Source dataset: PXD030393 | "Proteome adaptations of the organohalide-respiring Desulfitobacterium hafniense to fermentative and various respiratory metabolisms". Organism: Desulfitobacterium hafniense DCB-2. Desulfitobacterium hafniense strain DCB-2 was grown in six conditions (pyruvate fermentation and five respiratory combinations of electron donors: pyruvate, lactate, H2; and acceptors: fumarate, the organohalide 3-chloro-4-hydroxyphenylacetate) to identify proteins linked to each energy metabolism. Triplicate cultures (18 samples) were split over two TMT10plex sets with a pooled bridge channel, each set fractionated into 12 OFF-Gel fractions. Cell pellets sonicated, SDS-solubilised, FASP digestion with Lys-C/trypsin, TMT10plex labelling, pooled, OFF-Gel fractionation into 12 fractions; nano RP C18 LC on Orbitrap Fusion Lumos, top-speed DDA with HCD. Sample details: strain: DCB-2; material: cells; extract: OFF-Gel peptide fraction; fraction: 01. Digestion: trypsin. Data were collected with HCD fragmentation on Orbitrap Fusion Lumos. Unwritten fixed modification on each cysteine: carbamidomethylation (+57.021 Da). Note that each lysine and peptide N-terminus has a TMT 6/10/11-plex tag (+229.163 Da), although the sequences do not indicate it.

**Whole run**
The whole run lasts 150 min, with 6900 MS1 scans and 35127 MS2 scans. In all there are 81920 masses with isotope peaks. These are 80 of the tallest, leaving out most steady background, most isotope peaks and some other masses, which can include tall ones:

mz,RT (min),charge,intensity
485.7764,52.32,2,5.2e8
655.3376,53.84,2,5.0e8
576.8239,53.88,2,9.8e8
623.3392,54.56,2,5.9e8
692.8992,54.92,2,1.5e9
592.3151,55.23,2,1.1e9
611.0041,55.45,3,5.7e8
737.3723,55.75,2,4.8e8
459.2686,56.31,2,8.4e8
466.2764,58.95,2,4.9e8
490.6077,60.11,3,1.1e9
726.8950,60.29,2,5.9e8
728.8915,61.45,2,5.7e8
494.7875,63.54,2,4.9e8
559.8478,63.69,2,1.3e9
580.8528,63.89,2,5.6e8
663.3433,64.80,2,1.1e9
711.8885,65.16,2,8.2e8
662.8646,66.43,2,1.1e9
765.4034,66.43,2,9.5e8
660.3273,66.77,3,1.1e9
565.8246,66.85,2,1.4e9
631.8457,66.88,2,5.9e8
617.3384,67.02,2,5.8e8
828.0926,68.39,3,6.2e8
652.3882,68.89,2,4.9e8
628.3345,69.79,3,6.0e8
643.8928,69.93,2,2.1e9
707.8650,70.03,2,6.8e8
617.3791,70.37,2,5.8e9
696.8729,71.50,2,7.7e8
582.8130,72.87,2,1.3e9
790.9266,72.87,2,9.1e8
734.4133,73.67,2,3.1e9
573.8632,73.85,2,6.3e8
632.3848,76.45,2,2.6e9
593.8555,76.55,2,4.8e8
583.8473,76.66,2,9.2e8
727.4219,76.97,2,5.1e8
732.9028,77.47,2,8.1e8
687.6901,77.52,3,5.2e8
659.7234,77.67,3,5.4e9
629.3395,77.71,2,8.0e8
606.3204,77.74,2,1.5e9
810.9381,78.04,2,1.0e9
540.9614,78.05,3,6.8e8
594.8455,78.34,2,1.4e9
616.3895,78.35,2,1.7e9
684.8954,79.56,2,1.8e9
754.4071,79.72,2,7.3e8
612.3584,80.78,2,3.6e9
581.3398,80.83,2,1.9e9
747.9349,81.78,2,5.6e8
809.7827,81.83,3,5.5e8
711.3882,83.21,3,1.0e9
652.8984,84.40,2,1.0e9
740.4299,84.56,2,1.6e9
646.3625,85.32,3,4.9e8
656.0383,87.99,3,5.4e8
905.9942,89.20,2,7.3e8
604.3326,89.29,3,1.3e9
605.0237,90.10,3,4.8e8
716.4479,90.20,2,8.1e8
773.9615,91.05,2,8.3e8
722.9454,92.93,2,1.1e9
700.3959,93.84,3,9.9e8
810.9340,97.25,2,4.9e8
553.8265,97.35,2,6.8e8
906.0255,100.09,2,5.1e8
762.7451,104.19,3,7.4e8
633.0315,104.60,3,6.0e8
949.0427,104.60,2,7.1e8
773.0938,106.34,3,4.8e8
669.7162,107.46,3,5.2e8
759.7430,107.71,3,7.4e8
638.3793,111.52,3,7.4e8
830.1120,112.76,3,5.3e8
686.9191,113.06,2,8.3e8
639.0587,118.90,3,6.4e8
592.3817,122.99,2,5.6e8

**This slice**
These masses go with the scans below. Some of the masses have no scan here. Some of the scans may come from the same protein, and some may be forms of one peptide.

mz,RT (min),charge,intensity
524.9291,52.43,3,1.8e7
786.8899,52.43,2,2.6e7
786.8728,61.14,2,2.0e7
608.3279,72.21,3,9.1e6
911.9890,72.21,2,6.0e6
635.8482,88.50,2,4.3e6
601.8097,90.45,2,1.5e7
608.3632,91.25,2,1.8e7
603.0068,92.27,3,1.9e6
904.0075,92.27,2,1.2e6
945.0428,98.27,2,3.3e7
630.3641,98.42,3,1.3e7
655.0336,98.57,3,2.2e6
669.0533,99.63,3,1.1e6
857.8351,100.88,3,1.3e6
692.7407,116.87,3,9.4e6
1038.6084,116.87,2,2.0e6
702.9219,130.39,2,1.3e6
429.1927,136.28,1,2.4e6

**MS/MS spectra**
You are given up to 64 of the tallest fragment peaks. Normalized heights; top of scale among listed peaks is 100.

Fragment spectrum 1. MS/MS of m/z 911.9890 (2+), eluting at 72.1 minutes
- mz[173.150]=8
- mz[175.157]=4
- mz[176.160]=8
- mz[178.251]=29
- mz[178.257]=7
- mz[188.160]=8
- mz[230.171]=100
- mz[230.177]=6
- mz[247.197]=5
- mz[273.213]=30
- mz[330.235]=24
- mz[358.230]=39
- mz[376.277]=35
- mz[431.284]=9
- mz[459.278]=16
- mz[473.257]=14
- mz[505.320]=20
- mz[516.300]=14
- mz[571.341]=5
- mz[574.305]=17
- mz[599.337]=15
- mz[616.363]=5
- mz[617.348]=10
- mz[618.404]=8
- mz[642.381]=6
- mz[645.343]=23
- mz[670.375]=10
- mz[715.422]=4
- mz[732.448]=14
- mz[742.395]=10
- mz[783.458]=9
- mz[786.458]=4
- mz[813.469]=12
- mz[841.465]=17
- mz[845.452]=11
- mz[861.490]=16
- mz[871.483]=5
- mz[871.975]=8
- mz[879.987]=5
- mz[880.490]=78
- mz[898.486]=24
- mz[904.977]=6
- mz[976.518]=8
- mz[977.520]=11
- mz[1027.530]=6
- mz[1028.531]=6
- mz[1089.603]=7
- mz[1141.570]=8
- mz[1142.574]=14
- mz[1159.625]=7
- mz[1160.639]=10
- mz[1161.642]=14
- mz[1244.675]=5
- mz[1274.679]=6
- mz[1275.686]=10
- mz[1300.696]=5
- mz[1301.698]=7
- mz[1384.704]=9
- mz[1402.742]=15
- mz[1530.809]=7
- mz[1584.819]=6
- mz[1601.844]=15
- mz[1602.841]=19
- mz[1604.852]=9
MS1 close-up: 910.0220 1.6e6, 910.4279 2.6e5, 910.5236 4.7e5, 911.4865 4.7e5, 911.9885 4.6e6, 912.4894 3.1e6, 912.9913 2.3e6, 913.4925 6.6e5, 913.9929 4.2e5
Peptide call: QTGM[Oxidation]ALDENLEK [secure, 99%]
Protein: Radical SAM domain protein (Dhaf_2925, B8FYM5)
Fragment ions: 230.171 is whole tag; 358.230 is b1; 376.277 is y1; 898.486 is b7-CH4SO; 330.235 is a1; 505.320 is y2; 861.490 is y5; 459.278 is b2; 599.337 is b4-CH4SO; 516.300 is b3; 732.448 is y4; 670.375 is b5-CH4SO; 1160.639 is y8; 431.284 is a2; 783.458 is b6-CH4SO; 976.518 is y6; 618.404 is y3; 1141.570 is b9-CH4SO; 1089.603 is y7; 1301.698 is y10-CH4SO isotope; 1028.531 is b8-CH4SO isotope; 1027.530 is b8-CH4SO; 879.987 is p-CH4SO++; 1300.696 is y10-CH4SO; 715.422 is y4-NH3

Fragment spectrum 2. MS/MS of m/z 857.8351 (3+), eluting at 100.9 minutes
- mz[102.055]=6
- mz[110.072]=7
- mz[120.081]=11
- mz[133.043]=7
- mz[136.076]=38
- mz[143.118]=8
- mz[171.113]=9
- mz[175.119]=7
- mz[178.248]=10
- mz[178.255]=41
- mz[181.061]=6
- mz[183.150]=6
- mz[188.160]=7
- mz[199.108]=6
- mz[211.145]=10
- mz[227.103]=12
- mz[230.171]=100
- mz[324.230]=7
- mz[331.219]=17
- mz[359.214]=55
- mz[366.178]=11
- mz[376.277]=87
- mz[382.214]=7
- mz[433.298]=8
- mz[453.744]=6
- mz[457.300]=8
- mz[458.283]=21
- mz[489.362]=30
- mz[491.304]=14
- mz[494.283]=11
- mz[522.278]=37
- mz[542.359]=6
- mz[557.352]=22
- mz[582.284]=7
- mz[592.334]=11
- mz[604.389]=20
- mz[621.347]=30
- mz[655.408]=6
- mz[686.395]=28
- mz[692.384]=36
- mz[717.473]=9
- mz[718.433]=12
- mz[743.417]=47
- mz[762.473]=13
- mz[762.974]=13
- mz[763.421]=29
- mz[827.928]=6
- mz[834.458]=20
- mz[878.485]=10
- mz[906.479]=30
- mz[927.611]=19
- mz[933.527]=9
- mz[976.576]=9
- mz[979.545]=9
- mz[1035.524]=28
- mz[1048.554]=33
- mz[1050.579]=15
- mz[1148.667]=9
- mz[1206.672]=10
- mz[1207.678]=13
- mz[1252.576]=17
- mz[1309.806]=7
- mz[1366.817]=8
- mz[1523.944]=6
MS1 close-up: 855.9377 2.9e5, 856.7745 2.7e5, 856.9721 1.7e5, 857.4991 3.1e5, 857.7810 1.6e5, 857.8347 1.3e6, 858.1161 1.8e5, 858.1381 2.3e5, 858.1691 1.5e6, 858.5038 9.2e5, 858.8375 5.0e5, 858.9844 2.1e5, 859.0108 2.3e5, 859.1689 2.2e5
Peptide call: EYVAAAVDITPERPILIDK [secure, 99%]
Protein: Carbamoyl-phosphate synthase, large subunit (Dhaf_0352, B8G1P6)
Fragment ions: 230.171 is whole tag; 376.277 is y1; 359.214 is b1; 136.076 is imm Y; 522.278 is b2; 692.384 is b4; 1048.554 is b8; 621.347 is b3; 763.421 is b5; 834.458 is b6; 604.389 is y3; 927.611 is y6; 331.219 is a1; 491.304 is y2; 762.974 is y11++ isotope; 762.473 is y11++; 227.103 is PE internal; 494.283 is a2; 211.145 is PI internal; 717.473 is y4; 171.113 is VA internal; 933.527 is b7; 143.118 is VA-CO internal; 324.230 is PIL internal; 1309.806 is y9; 183.150 is PI-CO internal; 102.055 is imm E; 542.359 is y7++; 655.408 is y9++; 199.108 is TP internal; 1523.944 is y11
Likely co-fragmented peptide: EVVEGYECGIGVANFNDIK, charge 3, m/z 857.78; its peaks: 458.283 is b2; 489.362 is y2; 557.352 is b3; 686.395 is b4; 718.433 is y4; 743.417 is b5; 906.479 is b6; 979.545 is y6; 1035.524 is b7; 1050.579 is y7; 1206.672 is y9; 1252.576 is b9

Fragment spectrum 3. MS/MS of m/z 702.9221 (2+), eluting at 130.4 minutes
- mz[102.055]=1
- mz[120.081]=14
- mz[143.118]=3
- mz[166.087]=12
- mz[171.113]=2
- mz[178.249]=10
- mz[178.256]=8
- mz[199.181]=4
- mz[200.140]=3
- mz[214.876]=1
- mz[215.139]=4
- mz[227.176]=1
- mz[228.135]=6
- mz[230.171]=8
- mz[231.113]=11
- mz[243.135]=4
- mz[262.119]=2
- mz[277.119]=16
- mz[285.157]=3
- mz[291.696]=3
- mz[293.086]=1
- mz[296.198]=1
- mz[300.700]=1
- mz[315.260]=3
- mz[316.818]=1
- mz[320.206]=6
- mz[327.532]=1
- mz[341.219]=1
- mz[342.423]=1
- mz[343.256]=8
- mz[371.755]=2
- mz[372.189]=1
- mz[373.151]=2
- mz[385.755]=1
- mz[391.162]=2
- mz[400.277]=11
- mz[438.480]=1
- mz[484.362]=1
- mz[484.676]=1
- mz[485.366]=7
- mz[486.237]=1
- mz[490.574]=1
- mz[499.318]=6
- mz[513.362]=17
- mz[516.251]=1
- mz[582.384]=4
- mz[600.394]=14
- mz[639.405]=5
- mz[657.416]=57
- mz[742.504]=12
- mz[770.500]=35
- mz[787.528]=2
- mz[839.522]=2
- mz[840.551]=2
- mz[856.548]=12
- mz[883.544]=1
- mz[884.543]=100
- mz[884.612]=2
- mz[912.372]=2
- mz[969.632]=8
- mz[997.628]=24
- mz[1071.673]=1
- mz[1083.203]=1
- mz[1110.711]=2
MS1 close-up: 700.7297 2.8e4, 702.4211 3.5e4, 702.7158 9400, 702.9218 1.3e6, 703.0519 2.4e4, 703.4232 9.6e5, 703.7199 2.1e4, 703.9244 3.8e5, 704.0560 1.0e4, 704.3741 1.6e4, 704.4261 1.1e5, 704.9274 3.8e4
Peptide call: IGISGINLLEF [secure, 99%]
Protein: Radical SAM domain protein (Dhaf_2925, B8FYM5)
Fragment ions: 884.543 is b7; 657.416 is b5; 770.500 is b6; 997.628 is b8; 513.362 is b3; 277.119 is y2-H2O; 120.081 is imm F; 600.394 is b4; 166.087 is y1; 742.504 is a6; 856.548 is a7; 400.277 is b2; 343.256 is b1; 969.632 is a8; 230.171 is whole tag; 485.366 is a3; 228.135 is IN internal; 639.405 is b5-H2O; 243.135 is LE internal; 215.139 is LE-CO internal; 582.384 is b4-H2O; 199.181 is LL-CO internal; 200.140 is IN-CO internal; 143.118 is GI-CO internal; 315.260 is a1; 285.157 is GIN internal; 1110.711 is b9; 171.113 is GI internal; 341.219 is INL internal; 227.176 is LL internal; 102.055 is imm E; 372.189 is SGIN internal

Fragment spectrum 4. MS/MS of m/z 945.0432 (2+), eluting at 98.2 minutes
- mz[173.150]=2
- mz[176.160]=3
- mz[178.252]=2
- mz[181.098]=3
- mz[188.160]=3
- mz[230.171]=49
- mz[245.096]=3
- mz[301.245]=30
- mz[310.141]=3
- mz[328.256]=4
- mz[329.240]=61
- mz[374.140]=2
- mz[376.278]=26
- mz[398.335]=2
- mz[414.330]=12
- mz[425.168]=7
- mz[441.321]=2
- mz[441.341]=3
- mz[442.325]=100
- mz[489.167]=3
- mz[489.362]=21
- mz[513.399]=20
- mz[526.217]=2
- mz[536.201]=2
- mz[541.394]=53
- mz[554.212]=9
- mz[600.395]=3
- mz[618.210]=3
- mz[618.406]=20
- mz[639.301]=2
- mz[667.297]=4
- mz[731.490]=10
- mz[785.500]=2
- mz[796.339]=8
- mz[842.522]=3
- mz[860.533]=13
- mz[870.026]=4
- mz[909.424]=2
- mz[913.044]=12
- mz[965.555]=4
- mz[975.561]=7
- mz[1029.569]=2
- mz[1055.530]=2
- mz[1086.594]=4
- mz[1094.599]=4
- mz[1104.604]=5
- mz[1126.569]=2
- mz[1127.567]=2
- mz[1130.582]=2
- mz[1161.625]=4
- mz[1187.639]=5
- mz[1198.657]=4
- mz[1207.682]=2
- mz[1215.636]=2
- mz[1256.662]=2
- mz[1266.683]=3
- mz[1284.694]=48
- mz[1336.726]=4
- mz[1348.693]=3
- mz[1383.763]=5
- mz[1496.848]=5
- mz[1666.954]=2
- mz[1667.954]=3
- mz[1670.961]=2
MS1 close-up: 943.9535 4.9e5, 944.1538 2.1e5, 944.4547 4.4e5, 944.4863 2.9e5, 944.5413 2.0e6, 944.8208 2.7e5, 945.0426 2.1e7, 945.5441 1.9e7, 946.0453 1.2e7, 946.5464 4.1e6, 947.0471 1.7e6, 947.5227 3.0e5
Peptide call: VLVPM[Oxidation]EDEIEIK [secure, 99%]
Protein: Transcription termination/antitermination protein NusG (nusG, B8G1U9)
Fragment ions: 442.325 is b2; 329.240 is b1; 541.394 is b3; 230.171 is whole tag; 1284.694 is y9-CH4SO; 301.245 is a1; 376.278 is y1; 489.362 is y2; 513.399 is a3; 618.406 is y3; 860.533 is y5; 913.044 is p-CH4SO++; 414.330 is a2; 731.490 is y4; 975.561 is y6; 1104.604 is y7; 1187.639 is y8-CH4SO; 1383.763 is y10-CH4SO; 1496.848 is y11-CH4SO; 1094.599 is b8-CH4SO; 965.555 is b7-CH4SO; 1336.726 is b10-CH4SO; 1086.594 is y7-H2O; 1348.693 is y9; 618.210 is PM[Oxidation]EDE internal; 842.522 is y5-H2O; 489.167 is PM[Oxidation]ED internal; 600.395 is y3-H2O; 245.096 is PM[Oxidation] internal; 1207.682 is b9-CH4SO; 374.140 is PM[Oxidation]E internal

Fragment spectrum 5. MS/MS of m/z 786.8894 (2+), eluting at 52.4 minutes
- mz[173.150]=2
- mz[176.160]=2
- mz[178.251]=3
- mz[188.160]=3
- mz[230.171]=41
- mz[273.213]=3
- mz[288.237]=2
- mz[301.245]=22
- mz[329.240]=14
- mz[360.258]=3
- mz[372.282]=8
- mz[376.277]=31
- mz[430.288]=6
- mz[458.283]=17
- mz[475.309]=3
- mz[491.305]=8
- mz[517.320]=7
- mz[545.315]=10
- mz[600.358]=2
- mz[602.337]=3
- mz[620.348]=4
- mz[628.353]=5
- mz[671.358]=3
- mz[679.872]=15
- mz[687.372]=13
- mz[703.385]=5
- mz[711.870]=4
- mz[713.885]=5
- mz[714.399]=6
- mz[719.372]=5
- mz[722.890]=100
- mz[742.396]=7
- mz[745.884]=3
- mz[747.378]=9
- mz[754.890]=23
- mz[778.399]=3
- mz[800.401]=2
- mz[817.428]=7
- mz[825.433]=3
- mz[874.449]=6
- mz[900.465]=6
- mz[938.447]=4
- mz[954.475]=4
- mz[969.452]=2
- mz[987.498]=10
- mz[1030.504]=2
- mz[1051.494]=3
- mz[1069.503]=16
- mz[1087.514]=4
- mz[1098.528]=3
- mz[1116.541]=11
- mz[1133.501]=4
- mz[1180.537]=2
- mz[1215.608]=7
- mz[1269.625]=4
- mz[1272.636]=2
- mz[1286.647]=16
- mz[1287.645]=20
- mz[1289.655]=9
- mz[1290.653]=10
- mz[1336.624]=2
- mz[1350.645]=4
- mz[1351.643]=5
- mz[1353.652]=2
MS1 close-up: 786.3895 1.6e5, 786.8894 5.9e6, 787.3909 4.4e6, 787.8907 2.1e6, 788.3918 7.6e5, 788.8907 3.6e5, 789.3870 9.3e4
Peptide call: VESM[Oxidation]NM[Oxidation]EDK [secure, 99%]
Protein: Transcription termination/antitermination protein NusG (nusG, B8G1U9)
Fragment ions: 230.171 is whole tag; 376.277 is y1; 754.890 is p-CH4SO++; 301.245 is a1; 458.283 is b2; 329.240 is b1; 545.315 is b3; 491.305 is y2; 517.320 is a3; 742.396 is b5-CH4SO; 817.428 is y5-CH4SO; 430.288 is a2; 628.353 is b4-CH4SO; 703.385 is y4-CH4SO; 620.348 is y3; 1133.501 is b8-CH4SO; 602.337 is y3-H2O; 1051.494 is y7-CH4SO; 1180.537 is y8-CH4SO

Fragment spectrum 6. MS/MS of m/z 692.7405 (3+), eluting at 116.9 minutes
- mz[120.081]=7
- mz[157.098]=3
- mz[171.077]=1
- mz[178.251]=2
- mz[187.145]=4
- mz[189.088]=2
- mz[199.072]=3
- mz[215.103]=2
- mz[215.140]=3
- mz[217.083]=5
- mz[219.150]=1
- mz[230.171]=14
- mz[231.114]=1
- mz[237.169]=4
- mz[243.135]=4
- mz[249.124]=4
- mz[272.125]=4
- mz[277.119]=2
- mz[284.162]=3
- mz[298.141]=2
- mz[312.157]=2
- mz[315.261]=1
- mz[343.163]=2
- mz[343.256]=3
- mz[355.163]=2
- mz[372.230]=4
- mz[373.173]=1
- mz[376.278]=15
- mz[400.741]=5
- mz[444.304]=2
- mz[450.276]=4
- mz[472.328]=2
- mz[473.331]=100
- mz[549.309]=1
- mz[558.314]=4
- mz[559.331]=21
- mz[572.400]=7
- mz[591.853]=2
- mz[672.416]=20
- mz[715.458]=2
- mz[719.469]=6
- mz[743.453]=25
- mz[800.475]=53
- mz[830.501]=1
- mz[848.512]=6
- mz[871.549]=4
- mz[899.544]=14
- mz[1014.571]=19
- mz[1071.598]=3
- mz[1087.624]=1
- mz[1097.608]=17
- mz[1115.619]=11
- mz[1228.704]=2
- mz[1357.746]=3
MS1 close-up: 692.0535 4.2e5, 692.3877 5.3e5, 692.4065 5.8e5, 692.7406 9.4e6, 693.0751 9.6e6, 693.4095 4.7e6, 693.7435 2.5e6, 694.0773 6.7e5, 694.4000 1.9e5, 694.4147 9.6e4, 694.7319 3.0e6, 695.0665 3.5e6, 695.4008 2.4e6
Peptide call: LTDLAGVDTIEFVPK [secure, 99%]
Protein: Cell division protein FtsX (Dhaf_4741, B8FYY4)
Fragment ions: 473.331 is y2; 800.475 is b6; 743.453 is b5; 559.331 is b3; 672.416 is b4; 1014.571 is b8; 1097.608 is b9-H2O; 376.278 is y1; 899.544 is b7; 230.171 is whole tag; 1115.619 is b9; 572.400 is y3; 120.081 is imm F; 848.512 is y5; 719.469 is y4; 217.083 is TD internal; 272.125 is GVD internal; 249.124 is EF-CO internal; 243.135 is IE internal; 237.169 is y2++; 187.145 is TI-CO internal; 871.549 is a7; 343.256 is b1; 1357.746 is b11; 215.140 is TI internal; 157.098 is GV internal; 199.072 is TD-H2O internal; 277.119 is EF internal; 444.304 is b2; 343.163 is AGVD internal; 715.458 is a5; 215.103 is VD internal; 1228.704 is b10; 189.088 is TD-CO internal; 830.501 is y5-H2O; 315.261 is a1; 1087.624 is a9; 373.173 is GVDT internal

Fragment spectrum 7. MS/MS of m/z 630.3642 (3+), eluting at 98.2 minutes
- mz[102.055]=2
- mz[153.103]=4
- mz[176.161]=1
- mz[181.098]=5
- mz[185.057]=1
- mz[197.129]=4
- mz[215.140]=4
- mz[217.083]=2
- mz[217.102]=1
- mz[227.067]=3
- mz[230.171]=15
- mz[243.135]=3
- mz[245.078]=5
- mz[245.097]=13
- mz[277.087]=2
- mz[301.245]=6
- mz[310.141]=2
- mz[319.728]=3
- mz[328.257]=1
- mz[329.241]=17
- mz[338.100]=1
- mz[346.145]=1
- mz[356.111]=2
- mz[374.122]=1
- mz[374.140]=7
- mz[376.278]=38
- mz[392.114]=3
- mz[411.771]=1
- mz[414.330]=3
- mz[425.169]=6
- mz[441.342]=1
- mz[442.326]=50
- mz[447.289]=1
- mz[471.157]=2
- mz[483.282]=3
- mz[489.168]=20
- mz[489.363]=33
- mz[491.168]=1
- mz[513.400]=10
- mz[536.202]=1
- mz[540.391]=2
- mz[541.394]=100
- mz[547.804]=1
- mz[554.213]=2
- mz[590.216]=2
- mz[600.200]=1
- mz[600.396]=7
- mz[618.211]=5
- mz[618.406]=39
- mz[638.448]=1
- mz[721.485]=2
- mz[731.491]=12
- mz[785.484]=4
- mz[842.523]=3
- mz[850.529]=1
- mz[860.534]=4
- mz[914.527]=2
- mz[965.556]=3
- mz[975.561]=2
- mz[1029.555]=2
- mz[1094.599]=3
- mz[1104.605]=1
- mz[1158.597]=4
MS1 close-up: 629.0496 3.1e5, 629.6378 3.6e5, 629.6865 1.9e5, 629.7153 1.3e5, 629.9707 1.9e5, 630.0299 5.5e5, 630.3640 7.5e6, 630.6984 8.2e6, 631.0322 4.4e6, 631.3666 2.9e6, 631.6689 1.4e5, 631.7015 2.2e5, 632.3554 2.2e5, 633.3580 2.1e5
The same neutral mass as scan 4, in a different charge state and at about the same time. Recurring here: that scan's b3, y1, y2, y3, y4, y5, y6 and y7.
Peptide call: VLVPM[Oxidation]EDEIEIK [secure, 99%]
Protein: Transcription termination/antitermination protein NusG (nusG, B8G1U9)
Fragment ions: 541.394 is b3; 442.326 is b2; 618.406 is y3; 376.278 is y1; 489.363 is y2; 489.168 is PM[Oxidation]ED internal; 329.241 is b1; 230.171 is whole tag; 245.097 is PM[Oxidation] internal; 731.491 is y4; 513.400 is a3; 600.396 is y3-H2O; 374.140 is PM[Oxidation]E internal; 301.245 is a1; 618.211 is PM[Oxidation]EDE internal; 245.078 is ED internal; 197.129 is VP internal; 215.140 is EI-CO internal; 785.484 is b5; 1158.597 is b8; 860.534 is y5; 414.330 is a2; 965.556 is b7-CH4SO; 1094.599 is b8-CH4SO; 842.523 is y5-H2O; 243.135 is EI internal; 227.067 is ED-H2O internal; 392.114 is M[Oxidation]ED internal; 721.485 is b5-CH4SO; 975.561 is y6; 277.087 is M[Oxidation]E internal; 102.055 is imm E; 1029.555 is b7; 356.111 is EDE-H2O internal; 914.527 is b6; 217.083 is ED-CO internal; 1104.605 is y7; 638.448 is b4; 374.122 is EDE internal; 850.529 is b6-CH4SO; 217.102 is PM[Oxidation]-CO internal

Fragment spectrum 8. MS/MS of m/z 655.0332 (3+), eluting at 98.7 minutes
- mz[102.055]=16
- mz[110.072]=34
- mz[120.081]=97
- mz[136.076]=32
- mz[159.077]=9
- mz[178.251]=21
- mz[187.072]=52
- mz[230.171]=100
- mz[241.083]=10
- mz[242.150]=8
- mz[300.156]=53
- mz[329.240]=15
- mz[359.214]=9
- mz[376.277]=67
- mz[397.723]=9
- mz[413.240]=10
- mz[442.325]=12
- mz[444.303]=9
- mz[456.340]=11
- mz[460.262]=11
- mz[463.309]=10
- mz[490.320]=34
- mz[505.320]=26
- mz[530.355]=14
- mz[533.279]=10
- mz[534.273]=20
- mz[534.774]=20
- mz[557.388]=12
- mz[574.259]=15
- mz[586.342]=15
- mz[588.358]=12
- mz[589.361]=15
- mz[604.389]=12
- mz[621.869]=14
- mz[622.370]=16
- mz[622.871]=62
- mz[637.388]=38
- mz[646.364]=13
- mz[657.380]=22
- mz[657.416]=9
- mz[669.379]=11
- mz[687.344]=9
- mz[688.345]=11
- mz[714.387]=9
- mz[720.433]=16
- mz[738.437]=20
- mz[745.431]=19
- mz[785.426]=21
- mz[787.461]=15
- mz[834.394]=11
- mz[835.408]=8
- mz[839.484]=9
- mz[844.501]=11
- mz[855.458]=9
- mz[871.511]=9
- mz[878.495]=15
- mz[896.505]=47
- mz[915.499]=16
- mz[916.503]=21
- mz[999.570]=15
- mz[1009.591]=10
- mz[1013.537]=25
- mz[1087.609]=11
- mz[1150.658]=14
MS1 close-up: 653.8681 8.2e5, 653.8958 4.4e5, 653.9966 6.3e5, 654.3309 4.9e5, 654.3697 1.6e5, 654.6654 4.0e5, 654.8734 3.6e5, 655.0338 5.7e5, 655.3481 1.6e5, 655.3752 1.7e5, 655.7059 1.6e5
Peptide call: ETPVELDFAQVEK [probable, 85%]; else something else [outside chance, 15%]
Protein: Transcription termination/antitermination protein NusG (nusG, B8G1U9)
Fragment ions: 230.171 is whole tag; 120.081 is imm F; 376.277 is y1; 505.320 is y2; 1013.537 is b7; 785.426 is b5; 102.055 is imm E; 604.389 is y3; 460.262 is b2; 359.214 is b1

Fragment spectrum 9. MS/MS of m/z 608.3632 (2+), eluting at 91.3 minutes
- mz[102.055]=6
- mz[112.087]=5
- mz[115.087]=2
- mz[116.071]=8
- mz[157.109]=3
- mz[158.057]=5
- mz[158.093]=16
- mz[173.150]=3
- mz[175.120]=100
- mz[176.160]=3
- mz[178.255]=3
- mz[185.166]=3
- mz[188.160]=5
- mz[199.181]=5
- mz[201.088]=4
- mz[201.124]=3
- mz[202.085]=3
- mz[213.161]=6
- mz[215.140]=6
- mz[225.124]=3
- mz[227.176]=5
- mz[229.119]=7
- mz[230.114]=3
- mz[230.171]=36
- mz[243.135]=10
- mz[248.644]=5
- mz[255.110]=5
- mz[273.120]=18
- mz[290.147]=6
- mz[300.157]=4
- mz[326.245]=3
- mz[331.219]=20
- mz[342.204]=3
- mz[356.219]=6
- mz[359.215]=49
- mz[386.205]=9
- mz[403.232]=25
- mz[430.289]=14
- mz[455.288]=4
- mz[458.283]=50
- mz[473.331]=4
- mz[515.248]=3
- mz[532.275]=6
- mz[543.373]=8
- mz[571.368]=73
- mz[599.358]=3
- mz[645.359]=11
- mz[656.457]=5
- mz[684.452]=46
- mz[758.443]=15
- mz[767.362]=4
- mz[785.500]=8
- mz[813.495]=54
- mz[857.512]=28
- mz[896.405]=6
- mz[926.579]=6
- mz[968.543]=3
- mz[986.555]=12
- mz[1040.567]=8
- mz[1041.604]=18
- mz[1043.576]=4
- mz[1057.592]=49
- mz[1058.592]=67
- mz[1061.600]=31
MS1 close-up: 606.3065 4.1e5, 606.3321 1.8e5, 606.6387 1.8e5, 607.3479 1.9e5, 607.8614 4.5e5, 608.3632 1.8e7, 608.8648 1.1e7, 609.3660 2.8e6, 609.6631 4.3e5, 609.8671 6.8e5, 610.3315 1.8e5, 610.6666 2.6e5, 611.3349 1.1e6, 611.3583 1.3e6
Peptide call: EVLLELDR [secure, 99%]
Protein: Radical SAM domain protein (Dhaf_2925, B8FYM5)
Fragment ions: 175.120 is y1; 571.368 is b3; 813.495 is b5; 458.283 is b2; 359.215 is b1; 684.452 is b4; 230.171 is whole tag; 857.512 is y7; 403.232 is y3; 331.219 is a1; 273.120 is y2-NH3; 1041.604 is b7; 158.093 is y1-NH3; 758.443 is y6; 430.289 is a2; 645.359 is y5; 243.135 is LE internal; 386.205 is y3-NH3; 785.500 is a5; 543.373 is a3; 229.119 is LD internal; 926.579 is b6; 532.275 is y4; 290.147 is y2; 356.219 is LLE internal; 102.055 is imm E; 213.161 is VL internal; 215.140 is LE-CO internal; 199.181 is LL-CO internal; 656.457 is a4; 112.087 is imm R-NH3; 227.176 is LL internal; 455.288 is VLLE internal; 201.124 is LD-CO internal; 326.245 is VLL internal; 185.166 is VL-CO internal; 599.358 is p-H2O++; 515.248 is y4-NH3; 225.124 is LE-H2O internal; 157.109 is y1-H2O

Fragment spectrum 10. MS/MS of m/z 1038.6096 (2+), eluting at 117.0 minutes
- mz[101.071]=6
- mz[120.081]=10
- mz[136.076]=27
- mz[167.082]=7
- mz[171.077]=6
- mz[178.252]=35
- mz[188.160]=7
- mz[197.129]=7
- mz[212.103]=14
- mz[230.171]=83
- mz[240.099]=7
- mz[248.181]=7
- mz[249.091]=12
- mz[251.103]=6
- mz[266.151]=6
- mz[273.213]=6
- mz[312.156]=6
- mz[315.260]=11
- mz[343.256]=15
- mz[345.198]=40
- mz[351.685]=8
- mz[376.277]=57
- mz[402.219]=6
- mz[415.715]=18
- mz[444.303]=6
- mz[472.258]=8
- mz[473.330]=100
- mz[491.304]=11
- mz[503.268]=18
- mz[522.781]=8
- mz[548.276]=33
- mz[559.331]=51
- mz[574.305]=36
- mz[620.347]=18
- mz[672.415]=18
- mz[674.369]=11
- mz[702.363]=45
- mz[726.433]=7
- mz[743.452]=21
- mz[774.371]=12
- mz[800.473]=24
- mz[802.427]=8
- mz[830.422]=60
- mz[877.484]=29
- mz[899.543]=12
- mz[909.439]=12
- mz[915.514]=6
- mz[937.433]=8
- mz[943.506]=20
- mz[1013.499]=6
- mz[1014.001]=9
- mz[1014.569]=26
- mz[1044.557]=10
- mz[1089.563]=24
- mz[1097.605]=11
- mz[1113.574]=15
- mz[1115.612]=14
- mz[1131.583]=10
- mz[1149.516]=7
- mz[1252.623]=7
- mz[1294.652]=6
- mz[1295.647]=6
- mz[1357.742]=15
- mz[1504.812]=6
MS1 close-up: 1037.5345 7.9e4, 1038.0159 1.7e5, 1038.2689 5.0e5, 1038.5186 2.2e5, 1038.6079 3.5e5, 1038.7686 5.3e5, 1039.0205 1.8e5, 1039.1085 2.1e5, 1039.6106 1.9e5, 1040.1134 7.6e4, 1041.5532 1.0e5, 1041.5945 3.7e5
Same neutral mass as scan 6, in a different charge state and at about the same time. Shared peaks include that scan's b5, b6, b7, b8, b9, b11, y1 and y2.
Peptide call: LTDLAGVDTIEFVPK [secure, 99%]
Protein: Cell division protein FtsX (Dhaf_4741, B8FYY4)
Fragment ions: 473.330 is y2; 230.171 is whole tag; 376.277 is y1; 559.331 is b3; 1014.569 is b8; 800.473 is b6; 743.452 is b5; 672.415 is b4; 343.256 is b1; 1357.742 is b11; 1115.612 is b9; 899.543 is b7; 315.260 is a1; 1097.605 is b9-H2O; 120.081 is imm F; 1504.812 is b12; 444.303 is b2

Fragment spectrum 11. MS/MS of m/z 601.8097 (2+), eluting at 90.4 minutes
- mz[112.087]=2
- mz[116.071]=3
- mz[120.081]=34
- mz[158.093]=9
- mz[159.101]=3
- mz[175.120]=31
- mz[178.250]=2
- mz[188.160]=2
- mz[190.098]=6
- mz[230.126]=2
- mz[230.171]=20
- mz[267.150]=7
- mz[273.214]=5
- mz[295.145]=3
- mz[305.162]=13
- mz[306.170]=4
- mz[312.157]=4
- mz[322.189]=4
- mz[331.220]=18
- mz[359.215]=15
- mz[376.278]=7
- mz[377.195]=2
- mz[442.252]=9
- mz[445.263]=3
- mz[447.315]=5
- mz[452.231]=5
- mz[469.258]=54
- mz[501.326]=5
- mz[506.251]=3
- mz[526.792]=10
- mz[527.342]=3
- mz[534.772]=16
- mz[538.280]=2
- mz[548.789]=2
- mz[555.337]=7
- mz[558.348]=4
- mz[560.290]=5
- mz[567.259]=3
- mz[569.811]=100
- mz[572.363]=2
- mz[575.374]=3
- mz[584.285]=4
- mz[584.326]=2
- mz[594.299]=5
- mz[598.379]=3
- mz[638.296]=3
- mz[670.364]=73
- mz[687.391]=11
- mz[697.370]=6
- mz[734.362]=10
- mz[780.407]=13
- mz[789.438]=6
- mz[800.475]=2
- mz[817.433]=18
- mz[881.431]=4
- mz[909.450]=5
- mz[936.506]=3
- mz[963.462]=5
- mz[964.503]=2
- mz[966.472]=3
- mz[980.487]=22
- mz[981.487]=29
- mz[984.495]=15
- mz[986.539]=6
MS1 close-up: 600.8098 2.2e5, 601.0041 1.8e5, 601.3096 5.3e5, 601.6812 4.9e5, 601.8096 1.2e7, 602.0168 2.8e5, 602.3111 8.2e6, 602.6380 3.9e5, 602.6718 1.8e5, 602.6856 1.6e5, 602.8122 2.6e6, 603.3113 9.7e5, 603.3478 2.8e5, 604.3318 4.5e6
Peptide call: EM[Oxidation]LDFFR [secure, 99%]
Protein: Radical SAM domain protein (Dhaf_2925, B8FYM5)
Fragment ions: 569.811 is p-CH4SO++; 670.364 is b4-CH4SO; 469.258 is y3; 120.081 is imm F; 175.120 is y1; 230.171 is whole tag; 331.220 is a1; 817.433 is b5-CH4SO; 359.215 is b1; 780.407 is y6-CH4SO; 305.162 is y2-NH3; 734.362 is b4; 158.093 is y1-NH3; 442.252 is b2-CH4SO; 555.337 is b3-CH4SO; 697.370 is y5; 452.231 is y3-NH3; 584.285 is y4; 322.189 is y2; 881.431 is b5; 506.251 is b2; 567.259 is y4-NH3; 964.503 is b6-CH4SO; 112.087 is imm R-NH3

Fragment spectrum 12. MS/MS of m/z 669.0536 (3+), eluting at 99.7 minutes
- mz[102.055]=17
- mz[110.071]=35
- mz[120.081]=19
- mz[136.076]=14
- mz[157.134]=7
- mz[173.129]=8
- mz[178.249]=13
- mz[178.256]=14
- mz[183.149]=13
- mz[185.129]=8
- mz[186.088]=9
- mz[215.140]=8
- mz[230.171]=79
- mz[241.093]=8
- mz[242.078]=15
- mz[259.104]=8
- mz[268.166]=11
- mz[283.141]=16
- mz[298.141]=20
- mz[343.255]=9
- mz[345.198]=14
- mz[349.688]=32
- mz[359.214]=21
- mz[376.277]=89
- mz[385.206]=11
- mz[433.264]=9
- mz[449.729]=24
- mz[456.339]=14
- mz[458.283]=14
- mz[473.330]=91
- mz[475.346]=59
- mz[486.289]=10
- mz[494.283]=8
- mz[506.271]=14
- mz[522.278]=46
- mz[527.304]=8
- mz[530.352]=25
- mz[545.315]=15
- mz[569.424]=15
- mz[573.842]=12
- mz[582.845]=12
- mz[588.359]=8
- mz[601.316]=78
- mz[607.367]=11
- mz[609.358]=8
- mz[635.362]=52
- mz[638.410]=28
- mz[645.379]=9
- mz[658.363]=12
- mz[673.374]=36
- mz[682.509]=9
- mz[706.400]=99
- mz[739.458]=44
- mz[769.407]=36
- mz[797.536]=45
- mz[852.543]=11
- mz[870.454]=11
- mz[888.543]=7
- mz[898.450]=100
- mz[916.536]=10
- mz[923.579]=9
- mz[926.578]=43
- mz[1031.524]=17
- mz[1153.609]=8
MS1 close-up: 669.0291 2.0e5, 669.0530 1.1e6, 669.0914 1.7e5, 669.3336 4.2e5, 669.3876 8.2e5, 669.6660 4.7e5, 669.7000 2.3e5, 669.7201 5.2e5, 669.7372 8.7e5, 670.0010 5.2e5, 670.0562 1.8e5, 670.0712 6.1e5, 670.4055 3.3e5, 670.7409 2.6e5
Peptide call: QGADPAELAAITYVK [secure, 99%]
Protein: Carbamoyl-phosphate synthase, large subunit (Dhaf_0352, B8G1P6)
Fragment ions: 898.450 is b7; 376.277 is y1; 230.171 is whole tag; 601.316 is b4; 475.346 is y2; 739.458 is y4; 769.407 is b6; 638.410 is y3; 298.141 is PAE internal; 102.055 is imm E; 136.076 is imm Y; 385.206 is AELA internal; 852.543 is y5; 870.454 is a7; 486.289 is b3; 923.579 is y6; 1153.609 is b10

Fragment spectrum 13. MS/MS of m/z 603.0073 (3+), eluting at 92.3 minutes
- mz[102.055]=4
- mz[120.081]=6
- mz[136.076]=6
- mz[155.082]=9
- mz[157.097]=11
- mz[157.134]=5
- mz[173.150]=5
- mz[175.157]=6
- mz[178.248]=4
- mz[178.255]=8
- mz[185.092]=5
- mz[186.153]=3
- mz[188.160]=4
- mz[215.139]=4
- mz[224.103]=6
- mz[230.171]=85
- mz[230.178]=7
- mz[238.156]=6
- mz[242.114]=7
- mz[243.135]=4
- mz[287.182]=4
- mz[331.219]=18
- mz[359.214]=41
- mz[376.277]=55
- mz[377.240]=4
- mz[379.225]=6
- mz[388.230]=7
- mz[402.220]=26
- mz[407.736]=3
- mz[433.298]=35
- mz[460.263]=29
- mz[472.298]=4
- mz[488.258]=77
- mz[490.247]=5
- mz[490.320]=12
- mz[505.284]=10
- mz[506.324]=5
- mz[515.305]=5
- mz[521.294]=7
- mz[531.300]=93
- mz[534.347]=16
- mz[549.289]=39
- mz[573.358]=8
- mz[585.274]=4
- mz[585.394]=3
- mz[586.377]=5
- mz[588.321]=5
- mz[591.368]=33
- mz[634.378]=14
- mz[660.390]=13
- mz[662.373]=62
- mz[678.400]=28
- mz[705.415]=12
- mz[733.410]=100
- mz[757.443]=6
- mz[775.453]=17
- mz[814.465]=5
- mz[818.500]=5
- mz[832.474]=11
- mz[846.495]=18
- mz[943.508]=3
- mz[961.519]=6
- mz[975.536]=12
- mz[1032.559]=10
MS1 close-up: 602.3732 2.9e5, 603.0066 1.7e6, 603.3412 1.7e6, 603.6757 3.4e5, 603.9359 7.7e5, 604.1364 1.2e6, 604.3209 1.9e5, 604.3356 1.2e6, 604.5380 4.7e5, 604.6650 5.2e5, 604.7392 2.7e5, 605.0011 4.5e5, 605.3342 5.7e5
Peptide call: GDFLAIEGPSGTGK [secure, 99%]
Protein: ABC transporter related (Dhaf_3473, B8FQ30)
Fragment ions: 733.410 is b5; 230.171 is whole tag; 662.373 is b4; 376.277 is y1; 549.289 is b3; 433.298 is y2; 591.368 is y4; 678.400 is y5; 402.220 is b2; 846.495 is b6; 775.453 is y6; 534.347 is y3; 634.378 is a4; 660.390 is y5-H2O; 705.415 is a5; 975.536 is b7; 832.474 is y7; 157.097 is PS-CO internal; 1032.559 is b8; 155.082 is GP internal; 573.358 is y4-H2O; 388.230 is y6++; 521.294 is a3; 242.114 is GPS internal; 120.081 is imm F; 379.225 is y6-H2O++; 757.443 is y6-H2O; 224.103 is GPS-H2O internal; 961.519 is y8; 185.092 is PS internal; 818.500 is a6; 814.465 is y7-H2O; 102.055 is imm E; 243.135 is IE internal; 287.182 is y4-H2O++; 215.139 is IE-CO internal; 943.508 is y8-H2O; 407.736 is y7-H2O++

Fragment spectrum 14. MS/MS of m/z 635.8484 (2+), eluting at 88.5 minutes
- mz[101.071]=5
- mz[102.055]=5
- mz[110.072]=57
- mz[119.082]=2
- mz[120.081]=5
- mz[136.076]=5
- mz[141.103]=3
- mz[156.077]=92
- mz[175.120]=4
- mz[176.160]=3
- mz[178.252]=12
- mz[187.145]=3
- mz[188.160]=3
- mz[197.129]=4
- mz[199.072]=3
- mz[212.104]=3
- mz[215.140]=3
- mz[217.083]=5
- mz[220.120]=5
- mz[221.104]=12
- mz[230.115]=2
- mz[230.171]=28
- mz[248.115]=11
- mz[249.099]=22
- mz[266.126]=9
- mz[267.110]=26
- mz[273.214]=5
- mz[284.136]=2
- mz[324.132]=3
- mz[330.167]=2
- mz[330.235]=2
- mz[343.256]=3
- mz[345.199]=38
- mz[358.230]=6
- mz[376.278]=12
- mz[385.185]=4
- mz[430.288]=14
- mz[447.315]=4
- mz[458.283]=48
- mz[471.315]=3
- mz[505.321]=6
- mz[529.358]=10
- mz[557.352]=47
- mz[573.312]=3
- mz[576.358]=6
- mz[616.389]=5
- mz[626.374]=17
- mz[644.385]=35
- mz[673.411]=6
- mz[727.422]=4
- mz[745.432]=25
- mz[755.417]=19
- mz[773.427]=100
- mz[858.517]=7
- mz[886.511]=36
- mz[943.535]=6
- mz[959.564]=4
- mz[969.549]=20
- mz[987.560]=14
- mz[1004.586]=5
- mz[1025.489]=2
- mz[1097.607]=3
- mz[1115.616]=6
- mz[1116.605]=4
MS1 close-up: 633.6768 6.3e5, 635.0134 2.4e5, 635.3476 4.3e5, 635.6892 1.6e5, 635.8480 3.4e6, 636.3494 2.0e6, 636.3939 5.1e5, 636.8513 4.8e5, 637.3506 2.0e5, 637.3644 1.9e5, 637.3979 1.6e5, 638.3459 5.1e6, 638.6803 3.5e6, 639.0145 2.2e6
Peptide call: DLVSELTQH [secure, 99%]
Protein: Radical SAM domain protein (Dhaf_2925, B8FYM5)
Fragment ions: 773.427 is b5; 156.077 is y1; 110.072 is imm H; 458.283 is b2; 557.352 is b3; 345.199 is b1; 886.511 is b6; 644.385 is b4; 230.171 is whole tag; 267.110 is y2-NH3; 745.432 is a5; 969.549 is b7-H2O; 755.417 is b5-H2O; 626.374 is b4-H2O; 987.560 is b7; 430.288 is a2; 529.358 is a3; 266.126 is y2-H2O; 858.517 is a6; 1115.616 is b8; 102.055 is imm E; 101.071 is imm Q; 217.083 is SE internal; 616.389 is a4; 197.129 is LT-H2O internal; 959.564 is a7; 385.185 is y3; 187.145 is LT-CO internal; 215.140 is LT internal; 199.072 is SE-H2O internal; 212.104 is TQ-H2O internal; 1097.607 is b8-H2O; 230.115 is TQ internal; 284.136 is y2; 330.167 is SEL internal

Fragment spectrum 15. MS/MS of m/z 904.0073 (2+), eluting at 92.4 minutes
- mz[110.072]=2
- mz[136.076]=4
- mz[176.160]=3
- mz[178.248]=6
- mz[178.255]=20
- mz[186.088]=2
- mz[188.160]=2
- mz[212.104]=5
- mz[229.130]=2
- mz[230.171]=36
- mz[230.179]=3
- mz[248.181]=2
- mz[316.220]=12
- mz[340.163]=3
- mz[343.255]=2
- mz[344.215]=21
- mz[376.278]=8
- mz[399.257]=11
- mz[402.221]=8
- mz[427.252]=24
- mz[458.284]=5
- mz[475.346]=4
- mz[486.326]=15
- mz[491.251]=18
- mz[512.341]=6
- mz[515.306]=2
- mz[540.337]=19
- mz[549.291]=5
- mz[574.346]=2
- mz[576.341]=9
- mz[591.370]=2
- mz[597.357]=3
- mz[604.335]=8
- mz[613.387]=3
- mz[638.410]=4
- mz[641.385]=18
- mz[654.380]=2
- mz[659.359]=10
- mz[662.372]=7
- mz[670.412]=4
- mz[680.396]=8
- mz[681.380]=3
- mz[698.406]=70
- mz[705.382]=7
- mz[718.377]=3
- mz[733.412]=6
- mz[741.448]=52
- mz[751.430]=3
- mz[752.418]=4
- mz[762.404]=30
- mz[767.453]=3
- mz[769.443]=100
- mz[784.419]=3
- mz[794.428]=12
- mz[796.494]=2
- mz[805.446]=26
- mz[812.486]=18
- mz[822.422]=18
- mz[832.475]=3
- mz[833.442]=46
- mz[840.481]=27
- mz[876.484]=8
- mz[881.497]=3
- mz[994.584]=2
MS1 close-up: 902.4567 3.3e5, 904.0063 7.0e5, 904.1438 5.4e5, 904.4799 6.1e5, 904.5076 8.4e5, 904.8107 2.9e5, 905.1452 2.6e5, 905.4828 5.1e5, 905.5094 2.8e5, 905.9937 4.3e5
The same neutral mass as scan 13, at another charge and at about the same time. Recurring here: that scan's b2, b3, b4, b5, y1, y4 and y7.
Peptide call: GDFLAIEGPSGTGK [probable, 90%]
Protein: ABC transporter related (Dhaf_3473, B8FQ30)
Fragment ions: 230.171 is whole tag; 402.221 is b2; 376.278 is y1; 662.372 is b4; 733.412 is b5; 549.291 is b3; 832.475 is y7; 574.346 is y4-NH3; 591.370 is y4

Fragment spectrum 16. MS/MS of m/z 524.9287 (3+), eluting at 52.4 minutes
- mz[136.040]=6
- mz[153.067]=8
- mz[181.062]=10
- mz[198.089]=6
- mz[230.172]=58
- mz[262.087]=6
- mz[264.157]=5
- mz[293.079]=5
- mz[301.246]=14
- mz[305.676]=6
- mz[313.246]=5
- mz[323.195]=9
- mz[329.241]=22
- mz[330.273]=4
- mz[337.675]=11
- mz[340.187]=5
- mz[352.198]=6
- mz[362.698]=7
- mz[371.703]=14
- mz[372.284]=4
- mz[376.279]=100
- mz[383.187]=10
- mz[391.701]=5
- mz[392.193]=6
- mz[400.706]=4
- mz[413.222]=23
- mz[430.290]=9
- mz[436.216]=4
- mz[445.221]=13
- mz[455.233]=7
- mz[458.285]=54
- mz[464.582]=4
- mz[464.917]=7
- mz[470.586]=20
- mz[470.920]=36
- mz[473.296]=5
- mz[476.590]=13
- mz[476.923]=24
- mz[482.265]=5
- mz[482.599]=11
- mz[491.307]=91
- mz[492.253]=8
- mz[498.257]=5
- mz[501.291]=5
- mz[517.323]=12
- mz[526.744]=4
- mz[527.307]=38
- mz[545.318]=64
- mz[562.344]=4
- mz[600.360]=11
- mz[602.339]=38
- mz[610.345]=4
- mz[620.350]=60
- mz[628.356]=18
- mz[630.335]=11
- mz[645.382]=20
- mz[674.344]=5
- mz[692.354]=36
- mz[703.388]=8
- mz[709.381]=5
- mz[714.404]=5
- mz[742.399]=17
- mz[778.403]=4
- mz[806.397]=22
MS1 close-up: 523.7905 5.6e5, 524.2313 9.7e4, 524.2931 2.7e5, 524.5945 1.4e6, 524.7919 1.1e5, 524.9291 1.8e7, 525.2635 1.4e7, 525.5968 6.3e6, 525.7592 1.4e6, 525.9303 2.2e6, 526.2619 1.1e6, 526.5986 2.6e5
The same neutral mass as scan 5, at another charge and at about the same time. Recurring here: that scan's b1, b2, b3, y1, y2 and y3.
Peptide call: VESM[Oxidation]NM[Oxidation]EDK [secure, 99%]
Protein: Transcription termination/antitermination protein NusG (nusG, B8G1U9)
Fragment ions: 376.279 is y1; 491.307 is y2; 545.318 is b3; 620.350 is y3; 230.172 is whole tag; 458.285 is b2; 527.307 is b3-H2O; 602.339 is y3-H2O; 692.354 is b4; 329.241 is b1; 806.397 is b5; 628.356 is b4-CH4SO; 742.399 is b5-CH4SO; 301.246 is a1; 517.323 is a3; 430.290 is a2; 703.388 is y4-CH4SO; 262.087 is M[Oxidation]N internal; 674.344 is b4-H2O; 473.296 is y2-H2O; 778.403 is a5

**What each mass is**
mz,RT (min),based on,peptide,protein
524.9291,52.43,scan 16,VESM[Oxidation]NM[Oxidation]EDK,nusG
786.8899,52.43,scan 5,VESM[Oxidation]NM[Oxidation]EDK,nusG
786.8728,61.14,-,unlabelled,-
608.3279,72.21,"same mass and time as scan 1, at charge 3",QTGM[Oxidation]ALDENLEK,Radical SAM domain protein (B8FYM5)
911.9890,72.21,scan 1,QTGM[Oxidation]ALDENLEK,Radical SAM domain protein (B8FYM5)
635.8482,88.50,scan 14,DLVSELTQH,Radical SAM domain protein (B8FYM5)
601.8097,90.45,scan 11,EM[Oxidation]LDFFR,Radical SAM domain protein (B8FYM5)
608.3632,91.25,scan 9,EVLLELDR,Radical SAM domain protein (B8FYM5)
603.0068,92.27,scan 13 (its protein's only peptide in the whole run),GDFLAIEGPSGTGK,ABC transporter related (B8FQ30) (rests on one peptide)
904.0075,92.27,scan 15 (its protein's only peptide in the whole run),GDFLAIEGPSGTGK,ABC transporter related (B8FQ30) (rests on one peptide)
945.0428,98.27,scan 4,VLVPM[Oxidation]EDEIEIK,nusG
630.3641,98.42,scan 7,VLVPM[Oxidation]EDEIEIK,nusG
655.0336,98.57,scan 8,ETPVELDFAQVEK,nusG
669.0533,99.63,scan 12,QGADPAELAAITYVK,"Carbamoyl-phosphate synthase, large subunit (B8G1P6)"
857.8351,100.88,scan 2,EYVAAAVDITPERPILIDK,"Carbamoyl-phosphate synthase, large subunit (B8G1P6)"
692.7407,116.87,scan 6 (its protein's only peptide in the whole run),LTDLAGVDTIEFVPK,Cell division protein FtsX (B8FYY4) (rests on one peptide)
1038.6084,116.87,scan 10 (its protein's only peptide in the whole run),LTDLAGVDTIEFVPK,Cell division protein FtsX (B8FYY4) (rests on one peptide)
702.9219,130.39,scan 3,IGISGINLLEF,Radical SAM domain protein (B8FYM5)
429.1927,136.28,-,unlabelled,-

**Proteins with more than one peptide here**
- Scans 1, 3, 9, 11 and 14: 5 peptides of Radical SAM domain protein (Dhaf_2925, B8FYM5). These scans cover residues 38-49, 123-131, 154-160 and 242-260 of its 440 residues.
- Scans 2 and 12: 2 peptides of Carbamoyl-phosphate synthase, large subunit (Dhaf_0352, B8G1P6). These scans cover residues 441-455 and 728-746 of its 1075 residues.
- Scans 4, 5, 7, 8 and 16: 3 peptides of Transcription termination/antitermination protein NusG (nusG, B8G1U9). These scans cover residues 26-34, 38-49 and 161-173 of its 175 residues.